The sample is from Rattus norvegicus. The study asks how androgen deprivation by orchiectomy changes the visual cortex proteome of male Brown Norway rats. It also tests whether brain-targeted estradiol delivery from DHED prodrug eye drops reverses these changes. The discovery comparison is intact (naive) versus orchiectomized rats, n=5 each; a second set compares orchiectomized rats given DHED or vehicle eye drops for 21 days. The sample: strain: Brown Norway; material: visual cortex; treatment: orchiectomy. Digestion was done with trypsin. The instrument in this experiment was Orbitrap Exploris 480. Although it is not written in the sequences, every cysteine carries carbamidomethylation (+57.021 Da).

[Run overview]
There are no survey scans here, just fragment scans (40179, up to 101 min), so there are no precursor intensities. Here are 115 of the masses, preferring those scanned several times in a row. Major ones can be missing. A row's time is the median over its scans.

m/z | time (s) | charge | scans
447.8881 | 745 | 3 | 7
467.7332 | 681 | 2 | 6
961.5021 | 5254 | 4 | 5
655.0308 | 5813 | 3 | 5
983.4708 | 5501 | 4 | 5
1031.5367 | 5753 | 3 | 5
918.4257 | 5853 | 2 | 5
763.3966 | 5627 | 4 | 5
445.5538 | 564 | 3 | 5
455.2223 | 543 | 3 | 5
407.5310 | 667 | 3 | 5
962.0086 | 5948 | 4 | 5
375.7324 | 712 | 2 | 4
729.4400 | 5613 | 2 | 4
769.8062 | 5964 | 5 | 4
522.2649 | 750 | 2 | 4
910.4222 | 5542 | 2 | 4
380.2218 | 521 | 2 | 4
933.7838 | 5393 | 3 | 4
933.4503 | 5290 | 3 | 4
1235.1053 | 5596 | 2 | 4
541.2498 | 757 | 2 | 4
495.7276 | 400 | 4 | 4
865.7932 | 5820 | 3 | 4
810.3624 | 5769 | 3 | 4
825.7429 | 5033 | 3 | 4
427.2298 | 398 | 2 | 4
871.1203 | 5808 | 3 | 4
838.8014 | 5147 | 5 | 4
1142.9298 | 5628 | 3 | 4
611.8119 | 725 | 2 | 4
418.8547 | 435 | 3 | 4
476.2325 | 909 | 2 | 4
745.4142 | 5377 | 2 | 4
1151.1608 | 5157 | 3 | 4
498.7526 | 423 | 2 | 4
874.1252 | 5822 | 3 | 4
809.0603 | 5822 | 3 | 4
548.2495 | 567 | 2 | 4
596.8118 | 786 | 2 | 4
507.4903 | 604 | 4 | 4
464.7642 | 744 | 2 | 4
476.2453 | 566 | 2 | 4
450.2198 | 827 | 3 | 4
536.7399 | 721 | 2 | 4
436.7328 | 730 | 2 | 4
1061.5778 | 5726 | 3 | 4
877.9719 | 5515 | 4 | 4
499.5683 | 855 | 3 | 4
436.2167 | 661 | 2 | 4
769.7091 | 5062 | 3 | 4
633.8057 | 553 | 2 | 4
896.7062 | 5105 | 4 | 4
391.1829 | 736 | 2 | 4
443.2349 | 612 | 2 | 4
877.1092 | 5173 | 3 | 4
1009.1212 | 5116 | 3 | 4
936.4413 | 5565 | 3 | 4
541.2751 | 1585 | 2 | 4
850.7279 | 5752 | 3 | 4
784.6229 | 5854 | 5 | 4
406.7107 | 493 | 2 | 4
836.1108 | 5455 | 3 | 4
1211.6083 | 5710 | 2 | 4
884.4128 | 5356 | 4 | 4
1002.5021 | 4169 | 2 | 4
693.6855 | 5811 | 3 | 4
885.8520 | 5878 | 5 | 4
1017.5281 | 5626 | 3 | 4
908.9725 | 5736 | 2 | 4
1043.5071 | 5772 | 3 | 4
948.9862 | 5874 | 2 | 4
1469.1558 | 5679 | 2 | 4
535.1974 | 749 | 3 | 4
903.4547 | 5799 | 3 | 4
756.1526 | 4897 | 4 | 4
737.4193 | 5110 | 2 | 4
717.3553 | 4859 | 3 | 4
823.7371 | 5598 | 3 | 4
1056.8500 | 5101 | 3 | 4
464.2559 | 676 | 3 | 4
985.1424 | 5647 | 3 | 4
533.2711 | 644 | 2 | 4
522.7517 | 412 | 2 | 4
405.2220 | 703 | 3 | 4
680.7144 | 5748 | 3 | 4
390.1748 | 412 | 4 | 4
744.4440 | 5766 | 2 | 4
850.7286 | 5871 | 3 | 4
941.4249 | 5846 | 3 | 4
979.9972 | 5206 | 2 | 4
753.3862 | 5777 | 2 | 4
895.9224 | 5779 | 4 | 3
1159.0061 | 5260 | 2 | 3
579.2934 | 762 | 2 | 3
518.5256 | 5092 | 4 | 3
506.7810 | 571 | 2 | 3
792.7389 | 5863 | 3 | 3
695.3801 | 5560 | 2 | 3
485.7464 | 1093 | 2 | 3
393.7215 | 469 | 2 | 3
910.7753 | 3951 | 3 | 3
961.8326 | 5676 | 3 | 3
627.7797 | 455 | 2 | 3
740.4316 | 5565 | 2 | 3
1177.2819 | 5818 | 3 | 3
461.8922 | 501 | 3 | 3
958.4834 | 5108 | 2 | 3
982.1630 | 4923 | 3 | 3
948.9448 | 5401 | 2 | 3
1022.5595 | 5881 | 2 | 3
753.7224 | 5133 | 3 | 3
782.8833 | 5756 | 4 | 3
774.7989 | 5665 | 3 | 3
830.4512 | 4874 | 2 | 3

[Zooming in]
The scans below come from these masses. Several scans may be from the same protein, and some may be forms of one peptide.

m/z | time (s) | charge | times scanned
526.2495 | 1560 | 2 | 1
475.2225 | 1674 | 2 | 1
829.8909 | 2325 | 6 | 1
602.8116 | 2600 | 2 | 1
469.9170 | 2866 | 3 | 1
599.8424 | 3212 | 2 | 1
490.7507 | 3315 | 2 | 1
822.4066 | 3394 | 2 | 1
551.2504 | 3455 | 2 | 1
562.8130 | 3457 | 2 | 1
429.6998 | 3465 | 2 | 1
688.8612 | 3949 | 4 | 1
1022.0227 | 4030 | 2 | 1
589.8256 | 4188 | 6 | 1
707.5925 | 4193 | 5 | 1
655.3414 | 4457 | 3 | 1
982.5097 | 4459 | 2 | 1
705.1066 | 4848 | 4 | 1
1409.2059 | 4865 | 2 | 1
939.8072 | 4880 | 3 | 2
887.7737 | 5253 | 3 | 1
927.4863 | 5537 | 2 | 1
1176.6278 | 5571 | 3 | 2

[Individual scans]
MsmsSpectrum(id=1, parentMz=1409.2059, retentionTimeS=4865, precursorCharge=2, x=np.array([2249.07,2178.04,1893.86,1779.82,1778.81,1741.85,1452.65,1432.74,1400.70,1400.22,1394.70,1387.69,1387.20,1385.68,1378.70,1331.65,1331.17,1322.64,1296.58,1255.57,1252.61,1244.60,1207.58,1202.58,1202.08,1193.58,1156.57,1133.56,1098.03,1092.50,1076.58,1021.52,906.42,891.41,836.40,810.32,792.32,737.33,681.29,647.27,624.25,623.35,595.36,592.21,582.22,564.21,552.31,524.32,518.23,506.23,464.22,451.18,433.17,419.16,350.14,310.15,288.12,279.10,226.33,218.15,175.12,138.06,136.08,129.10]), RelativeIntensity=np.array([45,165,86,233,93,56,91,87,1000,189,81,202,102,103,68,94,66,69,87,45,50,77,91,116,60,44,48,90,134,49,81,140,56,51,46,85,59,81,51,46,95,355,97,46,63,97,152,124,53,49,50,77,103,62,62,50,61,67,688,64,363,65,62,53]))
Marked peaks: 175.12: y1 | 1385.68: y10 | 1741.85: y13 | 1098.03: y17++ | 1133.56: y18++ | 1202.08: y19++ | 1252.61: y20++ | 552.31: b5 | 623.35: b6 | 1076.58: b10 | 1432.74: b13 | 906.42: y7-NH3 | 1092.50: y8-NH3 | 1255.57: y9-NH3 | 2178.04: y17-NH3 | 2249.07: y18-NH3 | 1193.58: y19-NH3++ | 524.32: a5 | 595.36: a6 | 1400.70: p-NH3++ | 310.15: internal THA | 136.08: Imm-Y | 1202.58: y19++ isotope
Proposed peptides:
1) SLITHAPNLENIELYWNSYNNRR	strong
Protein: Protein NDRG2 (Ndrg2, Q8VBU2)
Further peaks fit a co-eluting peptide: YDATMVEINPMVEDADGKVLCMDAK (2+, m/z 1408.14): 218.15: y2 | 279.10: b2 | 350.14: b3 | 451.18: b4 | 464.22: y4 | 582.22: b5 | 624.25: y5 | 681.29: b6 | 737.33: y6 | 836.40: y7 | 1021.52: y9 | 1207.58: y11 | 1778.81: y16

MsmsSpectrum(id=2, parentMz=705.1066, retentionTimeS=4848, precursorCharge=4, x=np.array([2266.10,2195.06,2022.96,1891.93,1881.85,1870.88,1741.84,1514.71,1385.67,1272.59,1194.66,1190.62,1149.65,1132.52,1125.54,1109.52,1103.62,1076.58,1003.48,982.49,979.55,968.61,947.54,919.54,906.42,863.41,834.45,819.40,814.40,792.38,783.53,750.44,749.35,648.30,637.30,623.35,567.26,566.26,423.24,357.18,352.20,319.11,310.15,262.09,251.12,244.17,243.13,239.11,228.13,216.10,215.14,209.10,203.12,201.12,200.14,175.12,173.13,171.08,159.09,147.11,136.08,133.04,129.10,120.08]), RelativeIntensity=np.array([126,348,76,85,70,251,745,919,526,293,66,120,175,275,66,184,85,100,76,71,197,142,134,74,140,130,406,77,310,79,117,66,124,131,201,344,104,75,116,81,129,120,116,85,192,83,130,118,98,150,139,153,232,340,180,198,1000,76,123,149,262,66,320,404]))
The same neutral mass as scan 1, at another charge and at about the same time. Recurring here: scan 1's b6, b10, y1, y10 and y13.
Marked peaks: 175.12: y1 | 1109.52: y8 | 1272.59: y9 | 1385.67: y10 | 1514.71: y11 | 814.40: y12++ | 1741.84: y13 | 1870.88: y14 | 2195.06: y17 | 2266.10: y18 | 201.12: b2 | 623.35: b6 | 834.45: b8 | 1076.58: b10 | 1190.62: b11 | 792.38: y6-NH3 | 906.42: y7-NH3 | 749.35: y11-NH3++ | 173.13: a2 | 200.14: internal NL-CO | 209.10: internal HA | 215.14: internal IT | 228.13: internal NL | 239.11: internal TH | 243.13: internal LE | 310.15: internal THA | 352.20: internal ITH | 357.18: internal NLE | 423.24: internal ITHA | 136.08: Imm-Y | 159.09: Imm-W
Proposed peptides:
1) SLITHAPNLENIELYWNSYNNRR	very strong
Protein: Protein NDRG2 (Ndrg2, Q8VBU2)

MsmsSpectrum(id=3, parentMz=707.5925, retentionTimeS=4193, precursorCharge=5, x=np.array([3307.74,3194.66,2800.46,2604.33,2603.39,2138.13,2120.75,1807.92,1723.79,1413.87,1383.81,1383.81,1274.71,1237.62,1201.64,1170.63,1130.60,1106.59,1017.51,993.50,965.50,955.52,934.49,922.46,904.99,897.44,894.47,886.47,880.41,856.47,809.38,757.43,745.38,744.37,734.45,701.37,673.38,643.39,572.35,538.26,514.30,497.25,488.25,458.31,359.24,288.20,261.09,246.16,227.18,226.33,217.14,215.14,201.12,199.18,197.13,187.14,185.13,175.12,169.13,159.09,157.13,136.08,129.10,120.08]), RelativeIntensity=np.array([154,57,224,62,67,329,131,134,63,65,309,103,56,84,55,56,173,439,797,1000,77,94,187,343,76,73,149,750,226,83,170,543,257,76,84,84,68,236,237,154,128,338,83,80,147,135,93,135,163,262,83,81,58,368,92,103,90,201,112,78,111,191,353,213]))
Marked peaks: 175.12: y1 | 288.20: y2 | 514.30: y4 | 1383.81: y11 | 2138.13: y18 | 2604.33: y22 | 2800.46: y24 | 3194.66: y27 | 3307.74: y28 | 227.18: b2 | 734.45: b6 | 1237.62: y21-NH3++ | 1201.64: b21-H2O++ | 199.18: a2 | 488.25: internal DKPF | 120.08: Imm-F
Proposed peptides:
1) IIIKEHPVIESHPDNALEDLRLDKPFPELR	strong
Protein: NEDD8-activating enzyme E1 regulatory subunit (Nae1, A1L122)

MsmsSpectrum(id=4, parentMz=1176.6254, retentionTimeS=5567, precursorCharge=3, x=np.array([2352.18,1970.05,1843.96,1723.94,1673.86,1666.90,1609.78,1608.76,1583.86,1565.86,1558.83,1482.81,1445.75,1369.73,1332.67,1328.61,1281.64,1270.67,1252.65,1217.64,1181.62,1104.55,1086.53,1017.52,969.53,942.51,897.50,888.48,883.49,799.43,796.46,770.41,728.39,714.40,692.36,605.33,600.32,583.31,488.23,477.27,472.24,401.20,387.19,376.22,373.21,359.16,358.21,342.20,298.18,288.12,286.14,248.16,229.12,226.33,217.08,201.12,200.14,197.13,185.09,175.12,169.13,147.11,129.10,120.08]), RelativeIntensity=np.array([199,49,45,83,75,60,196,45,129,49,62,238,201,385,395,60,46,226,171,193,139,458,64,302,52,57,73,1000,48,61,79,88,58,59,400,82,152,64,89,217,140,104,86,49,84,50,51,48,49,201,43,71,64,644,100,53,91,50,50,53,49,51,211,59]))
Marked peaks: 147.11: y1 | 248.16: y2 | 376.22: y3 | 477.27: y4 | 605.33: y5 | 692.36: y6 | 888.48: y8 | 1017.52: y9 | 1104.55: y10 | 1217.64: y11 | 1332.67: y12 | 1445.75: y13 | 1558.83: y14 | 1673.86: y15 | 1843.96: y17 | 217.08: b2 | 288.12: b3 | 401.20: b4 | 472.24: b5 | 796.46: b8 | 897.50: b9 | 600.32: b12++ | 1270.67: b13 | 1369.73: b14 | 1482.81: b15 | 1583.86: b16 | 1970.05: b20 | 129.10: y1-H2O | 358.21: y3-H2O | 583.31: b6-NH3 | 1181.62: b12-H2O | 1252.65: b13-H2O | 1565.86: b16-H2O | 1666.90: b17-H2O | 1723.94: b18-H2O | 373.21: a4 | 169.13: internal PV-CO | 197.13: internal PV | 200.14: internal AK | 201.12: internal VT | 229.12: internal LD | 286.14: internal GLD | 298.18: internal PVT | 342.20: internal LDL | 387.19: internal TGLD
Proposed peptides:
1) SEAIAKPVTSNTAVLTTGLDLLDLSEPVSQTQTK	very strong
Protein: PEX5-related protein (Pex5l, Q925N3)

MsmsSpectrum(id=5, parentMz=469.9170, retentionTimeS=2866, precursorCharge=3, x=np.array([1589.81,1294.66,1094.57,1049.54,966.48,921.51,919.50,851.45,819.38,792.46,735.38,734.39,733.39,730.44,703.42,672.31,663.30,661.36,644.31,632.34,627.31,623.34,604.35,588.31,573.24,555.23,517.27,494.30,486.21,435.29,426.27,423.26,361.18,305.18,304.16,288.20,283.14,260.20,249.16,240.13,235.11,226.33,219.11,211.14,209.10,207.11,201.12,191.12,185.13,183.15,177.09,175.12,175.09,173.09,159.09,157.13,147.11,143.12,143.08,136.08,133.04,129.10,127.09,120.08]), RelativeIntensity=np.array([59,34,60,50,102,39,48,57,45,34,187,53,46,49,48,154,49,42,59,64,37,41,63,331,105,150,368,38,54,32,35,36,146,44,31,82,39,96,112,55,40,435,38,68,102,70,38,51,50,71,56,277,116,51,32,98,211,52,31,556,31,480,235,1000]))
Marked peaks: 147.11: y1 | 260.20: y2 | 423.26: y3 | 494.30: y4 | 623.34: y5 | 851.45: y7 | 966.48: y8 | 1094.57: y9 | 1294.66: y11 | 185.13: b2 | 129.10: y1-H2O | 157.13: a2 | 136.08: Imm-Y
Proposed peptides:
1) LAEKDLDEAYLK	very strong
Protein: Shisa family member 7 (Shisa7, D3ZPJ0)

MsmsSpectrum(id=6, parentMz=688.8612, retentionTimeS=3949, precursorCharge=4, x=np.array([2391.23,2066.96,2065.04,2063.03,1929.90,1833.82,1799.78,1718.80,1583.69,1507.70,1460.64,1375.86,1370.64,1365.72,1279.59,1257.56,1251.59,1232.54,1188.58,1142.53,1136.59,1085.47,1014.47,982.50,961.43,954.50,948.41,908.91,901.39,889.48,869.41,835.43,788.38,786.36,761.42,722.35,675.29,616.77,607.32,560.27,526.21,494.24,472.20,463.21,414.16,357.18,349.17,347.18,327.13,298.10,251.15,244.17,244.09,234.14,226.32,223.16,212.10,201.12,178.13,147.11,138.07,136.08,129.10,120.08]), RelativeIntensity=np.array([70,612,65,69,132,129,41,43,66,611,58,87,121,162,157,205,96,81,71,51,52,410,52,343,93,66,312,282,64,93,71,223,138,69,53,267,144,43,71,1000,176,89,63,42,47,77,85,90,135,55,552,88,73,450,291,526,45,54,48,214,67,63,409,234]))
Marked peaks: 147.11: y1 | 244.17: y2 | 1365.72: y12 | 961.43: b8 | 129.10: y1-H2O | 472.20: b8-H2O++
Proposed peptides:
1) ETQMKDLDVITIPSKDVVMVHEPK	weak
Protein: Kinesin-like protein KIF2A (Kif2a, Q9WV63), if the peptide is right
Further peaks fit a co-eluting peptide: HLNEIDLFHCIDPNDSK (3+, m/z 689.66): 234.14: y2 | 251.15: b2 | 349.17: y3 | 463.21: y4 | 494.24: b4 | 560.27: y5 | 607.32: b5 | 675.29: y6 | 722.35: b6 | 788.38: y7 | 835.43: b7 | 948.41: y8 | 982.50: b8 | 1085.47: y9 | 1232.54: y10 | 1279.59: b10 | 1460.64: y12 | 1507.70: b12 | 1718.80: b14 | 1833.82: b15 | 1929.90: y16

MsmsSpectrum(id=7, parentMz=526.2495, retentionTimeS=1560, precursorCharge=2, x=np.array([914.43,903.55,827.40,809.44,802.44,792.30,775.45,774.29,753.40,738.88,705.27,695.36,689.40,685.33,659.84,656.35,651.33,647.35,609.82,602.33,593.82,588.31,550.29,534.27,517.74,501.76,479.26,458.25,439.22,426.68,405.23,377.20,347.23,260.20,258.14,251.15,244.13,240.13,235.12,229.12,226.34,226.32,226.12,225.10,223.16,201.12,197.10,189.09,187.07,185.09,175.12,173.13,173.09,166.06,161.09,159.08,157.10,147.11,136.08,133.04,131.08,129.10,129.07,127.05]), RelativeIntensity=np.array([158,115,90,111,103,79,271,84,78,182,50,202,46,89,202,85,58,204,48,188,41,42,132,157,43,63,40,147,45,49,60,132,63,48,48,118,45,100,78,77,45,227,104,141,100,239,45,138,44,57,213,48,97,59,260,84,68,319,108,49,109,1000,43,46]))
Marked peaks: 147.11: y1 | 260.20: y2 | 347.23: y3 | 827.40: y7 | 914.43: y8 | 225.10: b2 | 705.27: b6 | 792.30: b7 | 129.10: y1-H2O | 774.29: b7-H2O | 197.10: a2 | 136.08: Imm-Y
Proposed peptides:
1) HSMGYESLK	very strong
Protein: Neuroserpin (Serpini1, Q9JLD2)
Further peaks fit a co-eluting peptide: TSADGNEKKIEMVR (3+, m/z 526.60): 175.12: y1 | 189.09: b2 | 405.23: y3 | 534.27: y4 | 647.35: y5 | 775.45: y6 | 903.55: y7

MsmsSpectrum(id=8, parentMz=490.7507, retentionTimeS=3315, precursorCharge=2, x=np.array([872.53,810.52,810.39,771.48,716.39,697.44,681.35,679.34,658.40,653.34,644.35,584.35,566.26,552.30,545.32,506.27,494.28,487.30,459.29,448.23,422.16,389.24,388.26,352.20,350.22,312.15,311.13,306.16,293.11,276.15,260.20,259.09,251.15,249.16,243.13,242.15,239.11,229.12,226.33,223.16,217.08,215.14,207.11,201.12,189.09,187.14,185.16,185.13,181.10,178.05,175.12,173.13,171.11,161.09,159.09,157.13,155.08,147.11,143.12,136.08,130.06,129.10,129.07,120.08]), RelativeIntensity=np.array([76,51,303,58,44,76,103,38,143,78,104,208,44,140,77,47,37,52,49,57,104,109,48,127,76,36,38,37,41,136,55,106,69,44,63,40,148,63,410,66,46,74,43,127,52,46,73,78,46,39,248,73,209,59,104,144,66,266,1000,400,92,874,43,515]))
Marked peaks: 147.11: y1 | 276.15: y2 | 389.24: y3 | 552.30: y4 | 681.35: y5 | 810.39: y6 | 171.11: b2 | 129.10: y1-H2O | 143.12: a2 | 422.16: internal EEY | 136.08: Imm-Y
Proposed peptides:
1) GLEEYLEK	very strong
Protein: Sorting nexin-27 (Snx27, Q8K4V4)
Further peaks fit a co-eluting peptide: THLPGFVEQAGALK (3+, m/z 489.94): 239.11: b2 | 260.20: y2 | 352.20: b3 | 388.26: y4 | 459.29: y5 | 506.27: b5 | 653.34: b6 | 716.39: y7

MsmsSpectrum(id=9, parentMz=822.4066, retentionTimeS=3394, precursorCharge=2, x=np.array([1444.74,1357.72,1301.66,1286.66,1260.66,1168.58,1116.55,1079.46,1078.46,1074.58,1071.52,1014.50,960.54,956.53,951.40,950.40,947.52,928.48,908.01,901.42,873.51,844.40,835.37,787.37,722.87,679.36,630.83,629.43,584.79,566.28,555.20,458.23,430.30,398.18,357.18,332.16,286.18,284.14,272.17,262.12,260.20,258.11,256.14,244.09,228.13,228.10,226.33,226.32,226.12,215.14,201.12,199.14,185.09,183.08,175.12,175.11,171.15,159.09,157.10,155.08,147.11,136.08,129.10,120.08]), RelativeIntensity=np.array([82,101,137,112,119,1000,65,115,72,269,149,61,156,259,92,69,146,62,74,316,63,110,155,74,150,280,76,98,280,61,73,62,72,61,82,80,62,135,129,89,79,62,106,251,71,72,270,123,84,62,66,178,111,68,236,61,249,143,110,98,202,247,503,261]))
Marked peaks: 175.12: y1 | 272.17: y2 | 787.37: y7 | 844.40: y8 | 901.42: y9 | 1014.50: y10 | 1071.52: y11 | 1168.58: y12 | 584.79: y12++ | 244.09: b3-H2O | 357.18: b4-H2O | 458.23: b5-H2O | 228.13: internal GLG
Proposed peptides:
1) SSSLTPGLGGPESMAPR	very strong
Protein: Shisa family member 7 (Shisa7, D3ZPJ0)

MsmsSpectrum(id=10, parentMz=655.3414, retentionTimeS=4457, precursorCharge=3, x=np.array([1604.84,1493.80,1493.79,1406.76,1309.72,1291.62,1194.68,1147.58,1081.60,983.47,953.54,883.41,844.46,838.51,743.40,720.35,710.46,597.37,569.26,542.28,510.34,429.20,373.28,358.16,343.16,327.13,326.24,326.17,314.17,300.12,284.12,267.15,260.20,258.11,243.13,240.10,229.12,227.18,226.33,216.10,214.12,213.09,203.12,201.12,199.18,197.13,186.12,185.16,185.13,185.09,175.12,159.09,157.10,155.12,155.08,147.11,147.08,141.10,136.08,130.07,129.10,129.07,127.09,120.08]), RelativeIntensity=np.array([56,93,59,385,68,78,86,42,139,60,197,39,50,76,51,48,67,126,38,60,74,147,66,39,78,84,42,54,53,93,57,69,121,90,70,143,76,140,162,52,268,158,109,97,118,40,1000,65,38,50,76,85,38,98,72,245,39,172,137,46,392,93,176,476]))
Marked peaks: 147.11: y1 | 260.20: y2 | 373.28: y3 | 510.34: y4 | 597.37: y5 | 710.46: y6 | 838.51: y7 | 953.54: y8 | 1081.60: y9 | 1194.68: y10 | 1309.72: y11 | 1406.76: y12 | 1493.80: y13 | 214.12: b2 | 343.16: b3 | 883.41: b8 | 129.10: y1-H2O | 1604.84: y14-NH3 | 186.12: a2 | 157.10: internal SP-CO | 185.09: internal SP | 199.18: internal LL-CO | 201.12: internal LS | 213.09: internal PD | 216.10: internal QS | 227.18: internal LL | 229.12: internal VE | 240.10: internal EQ-H2O | 258.11: internal EQ | 300.12: internal SPD | 326.17: internal PDL | 569.26: internal PDLQD
Proposed peptides:
1) NVEQSPDLQDQLSHLLK	very strong
Protein: BLOC-1-related complex subunit 7 (Borcs7, A6JHN6)

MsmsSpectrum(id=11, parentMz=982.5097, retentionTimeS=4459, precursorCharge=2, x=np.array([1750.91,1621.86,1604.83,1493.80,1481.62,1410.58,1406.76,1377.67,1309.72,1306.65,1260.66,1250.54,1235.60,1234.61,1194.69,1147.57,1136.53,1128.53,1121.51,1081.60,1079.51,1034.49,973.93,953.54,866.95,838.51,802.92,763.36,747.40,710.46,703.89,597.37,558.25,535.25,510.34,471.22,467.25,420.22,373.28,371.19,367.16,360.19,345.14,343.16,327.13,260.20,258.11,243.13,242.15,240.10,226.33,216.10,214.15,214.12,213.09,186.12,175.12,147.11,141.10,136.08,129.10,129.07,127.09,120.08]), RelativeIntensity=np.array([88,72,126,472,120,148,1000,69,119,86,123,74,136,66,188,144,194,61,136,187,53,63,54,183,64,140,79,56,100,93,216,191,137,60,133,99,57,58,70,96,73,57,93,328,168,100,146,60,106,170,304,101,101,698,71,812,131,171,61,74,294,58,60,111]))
Same neutral mass as scan 10, in a different charge state and at about the same time. The peaks in common include that scan's y6, y7, y8, y9, y10, y11, y12 and y13.
Marked peaks: 147.11: y1 | 260.20: y2 | 373.28: y3 | 510.34: y4 | 597.37: y5 | 710.46: y6 | 838.51: y7 | 953.54: y8 | 1081.60: y9 | 1194.69: y10 | 1309.72: y11 | 1406.76: y12 | 703.89: y12++ | 1493.80: y13 | 747.40: y13++ | 1621.86: y14 | 1750.91: y15 | 214.12: b2 | 343.16: b3 | 471.22: b4 | 558.25: b5 | 129.10: y1-H2O | 1604.83: y14-NH3 | 802.92: y14-NH3++ | 866.95: y15-H2O++ | 186.12: a2 | 213.09: internal PD | 214.15: internal LQ-CO | 216.10: internal QS | 240.10: internal EQ-H2O | 242.15: internal LQ | 258.11: internal EQ | 327.13: internal EQS-H2O | 345.14: internal EQS
Proposed peptides:
1) NVEQSPDLQDQLSHLLK	very strong
Protein: BLOC-1-related complex subunit 7 (Borcs7, A6JHN6)

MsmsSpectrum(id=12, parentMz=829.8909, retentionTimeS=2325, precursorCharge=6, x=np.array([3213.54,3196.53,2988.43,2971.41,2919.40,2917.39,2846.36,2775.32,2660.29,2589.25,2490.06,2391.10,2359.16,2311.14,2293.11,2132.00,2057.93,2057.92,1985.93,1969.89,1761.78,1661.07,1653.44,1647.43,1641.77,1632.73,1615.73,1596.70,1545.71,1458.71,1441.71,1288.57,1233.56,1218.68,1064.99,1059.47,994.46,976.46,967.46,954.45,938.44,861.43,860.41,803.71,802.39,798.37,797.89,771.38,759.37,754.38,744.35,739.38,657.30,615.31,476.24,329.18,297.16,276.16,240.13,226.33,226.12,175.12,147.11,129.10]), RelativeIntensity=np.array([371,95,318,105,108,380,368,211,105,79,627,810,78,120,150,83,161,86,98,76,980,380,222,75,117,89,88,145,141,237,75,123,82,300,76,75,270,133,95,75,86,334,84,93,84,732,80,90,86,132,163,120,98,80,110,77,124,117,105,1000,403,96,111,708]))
Marked peaks: no assignments
Proposed peptides: no reliable match

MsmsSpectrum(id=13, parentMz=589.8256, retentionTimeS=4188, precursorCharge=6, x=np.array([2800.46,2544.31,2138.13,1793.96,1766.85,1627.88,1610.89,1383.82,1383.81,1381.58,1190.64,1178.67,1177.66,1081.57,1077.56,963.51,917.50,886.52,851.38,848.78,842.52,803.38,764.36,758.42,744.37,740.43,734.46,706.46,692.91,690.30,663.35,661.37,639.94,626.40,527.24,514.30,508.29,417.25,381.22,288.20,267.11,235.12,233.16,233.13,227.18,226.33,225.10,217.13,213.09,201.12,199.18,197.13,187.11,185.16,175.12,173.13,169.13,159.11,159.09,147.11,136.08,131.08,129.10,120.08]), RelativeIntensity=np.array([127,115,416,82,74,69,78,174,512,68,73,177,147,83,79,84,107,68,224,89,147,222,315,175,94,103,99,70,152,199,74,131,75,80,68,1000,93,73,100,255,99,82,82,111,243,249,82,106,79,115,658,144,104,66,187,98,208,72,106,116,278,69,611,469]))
Same neutral mass as scan 3, at another charge and at about the same time. Shared peaks include scan 3's b2, b6, y1, y2, y4, y11, y18 and y24.
Marked peaks: 175.12: y1 | 288.20: y2 | 417.25: y3 | 514.30: y4 | 661.37: y5 | 758.42: y6 | 1383.81: y11 | 1627.88: y13 | 2138.13: y18 | 2800.46: y24 | 227.18: b2 | 734.46: b6 | 1793.96: b16 | 199.18: a2 | 706.46: a6 | 169.13: internal PV-CO | 197.13: internal PV | 213.09: internal PD | 225.10: internal SH | 235.12: internal HP | 267.11: internal EH | 508.29: internal IKEH | 120.08: Imm-F
Proposed peptides:
1) IIIKEHPVIESHPDNALEDLRLDKPFPELR	strong
Protein: NEDD8-activating enzyme E1 regulatory subunit (Nae1, A1L122)

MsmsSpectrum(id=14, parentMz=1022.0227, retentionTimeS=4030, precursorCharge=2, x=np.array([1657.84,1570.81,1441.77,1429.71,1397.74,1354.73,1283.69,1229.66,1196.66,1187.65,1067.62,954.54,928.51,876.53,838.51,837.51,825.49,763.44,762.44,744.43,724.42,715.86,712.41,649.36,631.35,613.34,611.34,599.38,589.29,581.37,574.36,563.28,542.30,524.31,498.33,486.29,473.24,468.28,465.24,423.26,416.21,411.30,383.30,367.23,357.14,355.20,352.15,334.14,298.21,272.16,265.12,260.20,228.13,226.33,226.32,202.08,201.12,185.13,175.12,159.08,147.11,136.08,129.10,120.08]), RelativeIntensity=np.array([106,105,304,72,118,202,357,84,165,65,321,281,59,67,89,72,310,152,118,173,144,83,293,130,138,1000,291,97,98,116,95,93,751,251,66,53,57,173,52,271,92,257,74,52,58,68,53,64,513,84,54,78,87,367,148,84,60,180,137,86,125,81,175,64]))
Marked peaks: 175.12: y1 | 542.30: y5 | 613.34: y6 | 712.41: y7 | 825.49: y8 | 954.54: y9 | 1067.62: y10 | 1196.66: y11 | 1283.69: y12 | 1354.73: y13 | 1441.77: y14 | 1570.81: y15 | 1657.84: y16 | 159.08: b2 | 272.16: b3 | 473.24: b5 | 185.13: internal AL | 202.08: internal NS | 228.13: internal LN
Proposed peptides:
1) SALNSESASELELVAPAQAR	very strong
Protein: PEX5-related protein (Pex5l, Q925N3)

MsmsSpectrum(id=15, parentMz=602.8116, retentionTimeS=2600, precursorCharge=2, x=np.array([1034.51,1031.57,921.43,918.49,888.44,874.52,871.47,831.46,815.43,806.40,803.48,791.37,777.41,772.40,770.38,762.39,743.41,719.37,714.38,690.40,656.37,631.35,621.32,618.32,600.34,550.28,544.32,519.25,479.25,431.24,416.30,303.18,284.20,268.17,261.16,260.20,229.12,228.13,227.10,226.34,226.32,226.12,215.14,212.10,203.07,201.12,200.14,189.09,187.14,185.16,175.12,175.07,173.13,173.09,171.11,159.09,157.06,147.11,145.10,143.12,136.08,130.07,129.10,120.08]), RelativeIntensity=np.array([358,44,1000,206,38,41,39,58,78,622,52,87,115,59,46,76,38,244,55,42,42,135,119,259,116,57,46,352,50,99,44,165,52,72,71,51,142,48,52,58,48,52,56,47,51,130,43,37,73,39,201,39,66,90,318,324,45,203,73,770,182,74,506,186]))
Marked peaks: 175.12: y1 | 303.18: y2 | 519.25: y4 | 618.32: y5 | 719.37: y6 | 806.40: y7 | 921.43: y8 | 1034.51: y9 | 171.11: b2 | 284.20: b3 | 143.12: a2 | 173.13: internal TV-CO | 175.07: internal DS-CO | 189.09: internal ST | 201.12: internal TV | 203.07: internal DS | 229.12: internal ID
Proposed peptides:
1) GIIDSTVSEQR	very strong
Protein: Plasma membrane calcium-transporting ATPase 1 (Atp2b1, P11505)
Further peaks fit a co-eluting peptide: NKGEFTNLQGVAASTSGK (3+, m/z 603.64): 147.11: y1 | 479.25: y5 | 550.28: y6 | 621.32: y7 | 777.41: y9 | 791.37: b7

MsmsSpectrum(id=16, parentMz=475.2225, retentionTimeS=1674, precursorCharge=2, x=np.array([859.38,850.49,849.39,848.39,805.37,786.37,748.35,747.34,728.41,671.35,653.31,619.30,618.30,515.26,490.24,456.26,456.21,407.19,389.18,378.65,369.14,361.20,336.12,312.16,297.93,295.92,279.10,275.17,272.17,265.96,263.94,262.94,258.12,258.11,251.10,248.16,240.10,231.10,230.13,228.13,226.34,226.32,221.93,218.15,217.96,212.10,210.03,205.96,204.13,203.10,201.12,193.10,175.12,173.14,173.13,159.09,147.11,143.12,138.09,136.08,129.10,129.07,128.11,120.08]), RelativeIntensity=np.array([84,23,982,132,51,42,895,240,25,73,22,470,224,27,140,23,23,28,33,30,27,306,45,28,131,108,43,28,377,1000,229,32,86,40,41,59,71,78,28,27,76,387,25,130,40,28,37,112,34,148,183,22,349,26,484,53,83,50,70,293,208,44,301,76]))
Marked peaks: 175.12: y1 | 272.17: y2 | 515.26: y4 | 671.35: y6 | 786.37: y7 | 279.10: b2 | 336.12: b3 | 251.10: a2 | 136.08: Imm-Y
Proposed peptides:
1) YDGVQDPR	strong
Protein: Membrane-associated progesterone receptor component 1 (Pgrmc1, P70580)
Further peaks fit a co-eluting peptide: VTEQEWR (2+, m/z 474.23): 201.12: b2 | 361.20: y2 | 490.24: y3 | 618.30: y4 | 747.34: y5 | 848.39: y6

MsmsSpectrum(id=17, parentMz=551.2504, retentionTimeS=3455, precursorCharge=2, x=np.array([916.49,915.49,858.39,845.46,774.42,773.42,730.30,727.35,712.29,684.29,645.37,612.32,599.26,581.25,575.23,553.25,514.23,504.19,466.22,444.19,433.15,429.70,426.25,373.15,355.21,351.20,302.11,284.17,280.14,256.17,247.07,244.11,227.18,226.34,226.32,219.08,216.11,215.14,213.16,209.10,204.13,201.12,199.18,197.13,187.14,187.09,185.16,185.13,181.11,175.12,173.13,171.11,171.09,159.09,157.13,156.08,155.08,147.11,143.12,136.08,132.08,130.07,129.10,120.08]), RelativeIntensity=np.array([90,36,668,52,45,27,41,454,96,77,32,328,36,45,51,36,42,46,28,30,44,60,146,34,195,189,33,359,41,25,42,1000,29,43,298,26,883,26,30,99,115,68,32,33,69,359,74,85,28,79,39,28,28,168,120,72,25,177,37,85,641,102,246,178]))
Marked peaks: 147.11: y1 | 284.17: y2 | 355.21: y3 | 426.25: y4 | 612.32: y5 | 727.35: y6 | 858.39: y7 | 429.70: y7++ | 244.11: b2 | 129.10: y1-H2O | 514.23: y8-NH3++ | 216.11: a2 | 181.11: internal AH-CO | 209.10: internal AH | 219.08: internal MD-CO | 247.07: internal MD | 280.14: internal AAH | 302.11: internal DW | 373.15: internal DWA | 433.15: internal WMD | 444.19: internal DWAA | 466.22: internal WAAH | 504.19: internal MDWA | 159.09: Imm-W
Proposed peptides:
1) GWMDWAAHK	very strong
Protein: Protein NDRG2 (Ndrg2, Q8VBU2)

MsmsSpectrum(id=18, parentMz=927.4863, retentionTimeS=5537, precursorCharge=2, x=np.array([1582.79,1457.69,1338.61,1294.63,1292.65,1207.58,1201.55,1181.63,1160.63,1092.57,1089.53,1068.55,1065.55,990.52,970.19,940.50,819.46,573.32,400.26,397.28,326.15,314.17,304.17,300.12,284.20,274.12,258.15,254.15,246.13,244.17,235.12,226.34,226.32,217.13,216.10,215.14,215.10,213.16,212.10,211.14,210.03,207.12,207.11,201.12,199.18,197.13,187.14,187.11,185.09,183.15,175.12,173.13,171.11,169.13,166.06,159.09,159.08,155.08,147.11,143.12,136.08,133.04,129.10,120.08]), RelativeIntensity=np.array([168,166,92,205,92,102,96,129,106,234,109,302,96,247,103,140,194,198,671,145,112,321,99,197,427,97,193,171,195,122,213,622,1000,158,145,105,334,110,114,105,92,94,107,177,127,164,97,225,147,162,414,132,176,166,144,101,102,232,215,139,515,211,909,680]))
Marked peaks: 147.11: y1 | 400.26: y4 | 1092.57: y10 | 1294.63: y12 | 1457.69: y13 | 171.11: b2 | 284.20: b3 | 397.28: b4 | 129.10: y1-H2O | 143.12: a2 | 254.15: internal VPG | 300.12: internal SDP | 120.08: Imm-F | 136.08: Imm-Y
Proposed peptides:
1) GIILYSDPADYFVPGVK	very strong
Protein: Glutamate carboxypeptidase 2 (Folh1, P70627)

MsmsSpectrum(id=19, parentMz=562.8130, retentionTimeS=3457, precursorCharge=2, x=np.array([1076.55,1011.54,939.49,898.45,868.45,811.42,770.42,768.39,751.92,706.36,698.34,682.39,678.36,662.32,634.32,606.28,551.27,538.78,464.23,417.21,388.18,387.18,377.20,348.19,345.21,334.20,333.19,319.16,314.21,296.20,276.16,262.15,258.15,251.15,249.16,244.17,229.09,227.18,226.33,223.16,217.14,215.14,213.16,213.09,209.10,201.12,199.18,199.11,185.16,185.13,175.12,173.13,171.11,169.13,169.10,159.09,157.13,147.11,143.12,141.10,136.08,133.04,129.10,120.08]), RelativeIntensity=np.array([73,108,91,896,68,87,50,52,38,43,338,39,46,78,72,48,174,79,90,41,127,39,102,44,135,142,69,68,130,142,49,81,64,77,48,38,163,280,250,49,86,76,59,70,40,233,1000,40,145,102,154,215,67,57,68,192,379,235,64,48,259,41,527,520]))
Marked peaks: 147.11: y1 | 276.16: y2 | 377.20: y3 | 464.23: y4 | 551.27: y5 | 698.34: y6 | 811.42: y7 | 898.45: y8 | 1011.54: y9 | 227.18: b2 | 314.21: b3 | 129.10: y1-H2O | 258.15: y2-H2O | 296.20: b3-H2O | 199.18: a2 | 173.13: internal IS-CO | 201.12: internal IS | 348.19: internal SIF | 120.08: Imm-F
Proposed peptides:
1) IISIFSSTEK	very strong
Protein: Serine/threonine-protein kinase PAK 2 (Pak2, Q64303)
Further peaks fit a co-eluting peptide: ALSLLLHAADISHPTK (3+, m/z 562.99): 185.13: b2 | 345.21: y3 | 682.39: y6 | 868.45: y8 | 939.49: y9 | 1076.55: y10

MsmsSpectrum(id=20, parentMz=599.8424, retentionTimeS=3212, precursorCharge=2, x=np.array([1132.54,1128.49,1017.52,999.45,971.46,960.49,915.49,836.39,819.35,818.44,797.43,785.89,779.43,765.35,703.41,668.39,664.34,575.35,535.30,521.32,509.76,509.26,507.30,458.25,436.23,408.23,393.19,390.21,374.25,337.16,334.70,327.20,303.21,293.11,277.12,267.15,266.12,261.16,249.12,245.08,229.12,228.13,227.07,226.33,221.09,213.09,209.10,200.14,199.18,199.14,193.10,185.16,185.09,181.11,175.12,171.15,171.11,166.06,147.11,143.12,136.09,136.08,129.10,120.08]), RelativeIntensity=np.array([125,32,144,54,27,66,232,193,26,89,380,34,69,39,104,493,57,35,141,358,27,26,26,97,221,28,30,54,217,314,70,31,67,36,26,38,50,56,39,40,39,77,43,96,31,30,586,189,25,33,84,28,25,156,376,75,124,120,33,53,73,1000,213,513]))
Marked peaks: 175.12: y1 | 575.35: y5 | 703.41: y7 | 818.44: y8 | 915.49: y9 | 458.25: y9++ | 171.11: b2 | 143.12: a2
Proposed peptides:
1) VALPDGATVTVR	strong
Protein: Sorting nexin-27 (Snx27, Q8K4V4)
Further peaks fit a co-eluting peptide: AHQVVEDGYEFFAKR (3+, m/z 599.30): 209.10: b2 | 303.21: y2 | 337.16: b3 | 374.25: y3 | 436.23: b4 | 521.32: y4 | 535.30: b5 | 664.34: b6 | 668.39: y5 | 797.43: y6 | 836.39: b8 | 960.49: y7 | 999.45: b9 | 1017.52: y8 | 1128.49: b10 | 1132.54: y9

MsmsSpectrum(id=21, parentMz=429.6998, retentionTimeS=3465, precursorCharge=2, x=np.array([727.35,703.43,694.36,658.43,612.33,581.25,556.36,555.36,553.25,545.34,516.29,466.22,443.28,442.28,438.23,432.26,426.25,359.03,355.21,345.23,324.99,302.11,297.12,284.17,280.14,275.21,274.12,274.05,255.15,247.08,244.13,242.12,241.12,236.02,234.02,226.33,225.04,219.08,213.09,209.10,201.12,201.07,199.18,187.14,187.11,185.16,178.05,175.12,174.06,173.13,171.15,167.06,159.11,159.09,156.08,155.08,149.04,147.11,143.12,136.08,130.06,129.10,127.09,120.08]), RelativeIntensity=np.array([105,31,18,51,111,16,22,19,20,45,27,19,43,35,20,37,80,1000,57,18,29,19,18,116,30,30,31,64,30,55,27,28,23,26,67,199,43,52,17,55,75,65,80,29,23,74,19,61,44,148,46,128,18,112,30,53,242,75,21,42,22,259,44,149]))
Against scan 17, this peptide measures about 243.10 Da lighter. Shared peaks include scan 17's y1, y2, y3, y4, y5 and y6.
Marked peaks: 147.11: y1 | 284.17: y2 | 355.21: y3 | 426.25: y4 | 612.33: y5 | 727.35: y6 | 247.08: b2 | 129.10: y1-H2O | 219.08: a2 | 159.09: Imm-W
Proposed peptides:
1) MDWAAHK	very strong
Protein: Protein NDRG2 (Ndrg2, Q8VBU2)

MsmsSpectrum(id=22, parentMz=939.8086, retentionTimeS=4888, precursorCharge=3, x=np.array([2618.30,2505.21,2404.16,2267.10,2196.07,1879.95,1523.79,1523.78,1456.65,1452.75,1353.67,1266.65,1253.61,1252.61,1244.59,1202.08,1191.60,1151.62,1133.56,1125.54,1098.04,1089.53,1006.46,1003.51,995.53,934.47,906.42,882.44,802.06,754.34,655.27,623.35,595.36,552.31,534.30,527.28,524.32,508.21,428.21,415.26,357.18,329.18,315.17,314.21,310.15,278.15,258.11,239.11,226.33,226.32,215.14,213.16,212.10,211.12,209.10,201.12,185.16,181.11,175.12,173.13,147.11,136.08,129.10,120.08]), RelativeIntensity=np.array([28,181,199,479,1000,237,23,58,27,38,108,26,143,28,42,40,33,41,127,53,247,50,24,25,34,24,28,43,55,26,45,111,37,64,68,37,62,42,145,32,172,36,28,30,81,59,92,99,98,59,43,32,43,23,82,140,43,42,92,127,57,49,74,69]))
Same neutral mass as scan 2, in a different charge state. Shared peaks include that scan's b2, b6 and y1.
Marked peaks: 175.12: y1 | 1098.04: y17++ | 1133.56: y18++ | 1202.08: y19++ | 1252.61: y20++ | 201.12: b2 | 314.21: b3 | 415.26: b4 | 552.31: b5 | 623.35: b6 | 906.42: y7-NH3 | 1089.53: y17-NH3++ | 534.30: b5-H2O | 173.13: a2 | 524.32: a5 | 595.36: a6 | 310.15: internal THA | 357.18: internal NLE | 136.08: Imm-Y
Proposed peptides:
1) SLITHAPNLENIELYWNSYNNRR	strong
Protein: Protein NDRG2 (Ndrg2, Q8VBU2)

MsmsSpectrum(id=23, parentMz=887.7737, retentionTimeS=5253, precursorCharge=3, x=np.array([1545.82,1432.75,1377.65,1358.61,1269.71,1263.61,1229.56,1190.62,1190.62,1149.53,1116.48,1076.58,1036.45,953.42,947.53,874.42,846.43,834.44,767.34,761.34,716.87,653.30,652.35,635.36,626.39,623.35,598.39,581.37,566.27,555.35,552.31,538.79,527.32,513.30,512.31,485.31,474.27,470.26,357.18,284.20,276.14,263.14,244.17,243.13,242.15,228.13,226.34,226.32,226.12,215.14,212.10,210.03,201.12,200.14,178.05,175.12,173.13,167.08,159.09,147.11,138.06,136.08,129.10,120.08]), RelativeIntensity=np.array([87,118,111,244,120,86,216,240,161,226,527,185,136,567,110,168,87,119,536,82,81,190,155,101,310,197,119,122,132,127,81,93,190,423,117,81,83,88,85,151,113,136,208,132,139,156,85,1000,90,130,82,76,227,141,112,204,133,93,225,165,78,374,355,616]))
Against scan 1, the neutral mass is about 156.10 Da lighter. Shared peaks include scan 1's b5, b6, b10, b13 and y1. Moved by the same mass: scan 1's y10 to 1229.56 (y9 here).
Marked peaks: 175.12: y1 | 566.27: y4 | 653.30: y5 | 767.34: y6 | 953.42: y7 | 1116.48: y8 | 1229.56: y9 | 1358.61: y10 | 201.12: b2 | 552.31: b5 | 623.35: b6 | 834.44: b8 | 947.53: b9 | 474.27: b9++ | 1076.58: b10 | 538.79: b10++ | 1190.62: b11 | 652.35: b12++ | 1432.75: b13 | 716.87: b13++ | 1545.82: b14 | 846.43: b15-NH3++ | 173.13: a2 | 200.14: internal NL-CO | 212.10: internal PN | 215.14: internal IT | 228.13: internal NL | 243.13: internal LE | 357.18: internal NLE | 470.26: internal LENI | 136.08: Imm-Y | 159.09: Imm-W
Proposed peptides:
1) SLITHAPNLENIELYWNSYNNR	very strong
Protein: Protein NDRG2 (Ndrg2, Q8VBU2)

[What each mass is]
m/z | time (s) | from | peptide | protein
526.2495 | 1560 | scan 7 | HSMGYESLK | Serpini1
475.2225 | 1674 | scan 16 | YDGVQDPR | Pgrmc1
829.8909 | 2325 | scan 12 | unknown | -
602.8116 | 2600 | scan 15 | GIIDSTVSEQR | Atp2b1
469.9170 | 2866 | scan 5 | LAEKDLDEAYLK | Shisa7
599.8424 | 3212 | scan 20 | VALPDGATVTVR | Snx27
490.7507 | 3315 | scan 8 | GLEEYLEK | Snx27
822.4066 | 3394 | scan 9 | SSSLTPGLGGPESMAPR | Shisa7
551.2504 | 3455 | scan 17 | GWMDWAAHK | Ndrg2
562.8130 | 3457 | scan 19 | IISIFSSTEK | Pak2
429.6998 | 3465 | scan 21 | MDWAAHK | Ndrg2
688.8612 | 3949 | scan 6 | ETQMKDLDVITIPSKDVVMVHEPK (uncertain) | Kif2a, if the peptide is right
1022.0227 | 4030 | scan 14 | SALNSESASELELVAPAQAR | Pex5l
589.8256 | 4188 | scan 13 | IIIKEHPVIESHPDNALEDLRLDKPFPELR | Nae1
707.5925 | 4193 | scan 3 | IIIKEHPVIESHPDNALEDLRLDKPFPELR | Nae1
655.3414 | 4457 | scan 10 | NVEQSPDLQDQLSHLLK | Borcs7
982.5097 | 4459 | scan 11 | NVEQSPDLQDQLSHLLK | Borcs7
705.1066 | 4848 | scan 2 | SLITHAPNLENIELYWNSYNNRR | Ndrg2
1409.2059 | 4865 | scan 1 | SLITHAPNLENIELYWNSYNNRR | Ndrg2
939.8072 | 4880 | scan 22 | SLITHAPNLENIELYWNSYNNRR | Ndrg2
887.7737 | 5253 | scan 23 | SLITHAPNLENIELYWNSYNNR | Ndrg2
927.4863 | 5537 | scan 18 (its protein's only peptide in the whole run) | GIILYSDPADYFVPGVK | Folh1 (rests on one peptide)
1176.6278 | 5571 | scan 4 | SEAIAKPVTSNTAVLTTGLDLLDLSEPVSQTQTK | Pex5l

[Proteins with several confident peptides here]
- Scans 1, 2, 17, 21, 22 and 23: 4 peptides of Protein NDRG2 (Ndrg2, Q8VBU2). These scans cover residues 177-185 and 219-241 of its 371 residues.
- Scans 4 and 14: 2 peptides of PEX5-related protein (Pex5l, Q925N3). These scans cover residues 67-100 and 201-220 of its 602 residues.
- Scans 5 and 9: 2 peptides of Shisa family member 7 (Shisa7, D3ZPJ0). These scans cover residues 248-264 and 345-356 of its 558 residues.
- Scans 8 and 20: 2 peptides of Sorting nexin-27 (Snx27, Q8K4V4). These scans cover residues 236-243 and 277-288 of its 539 residues.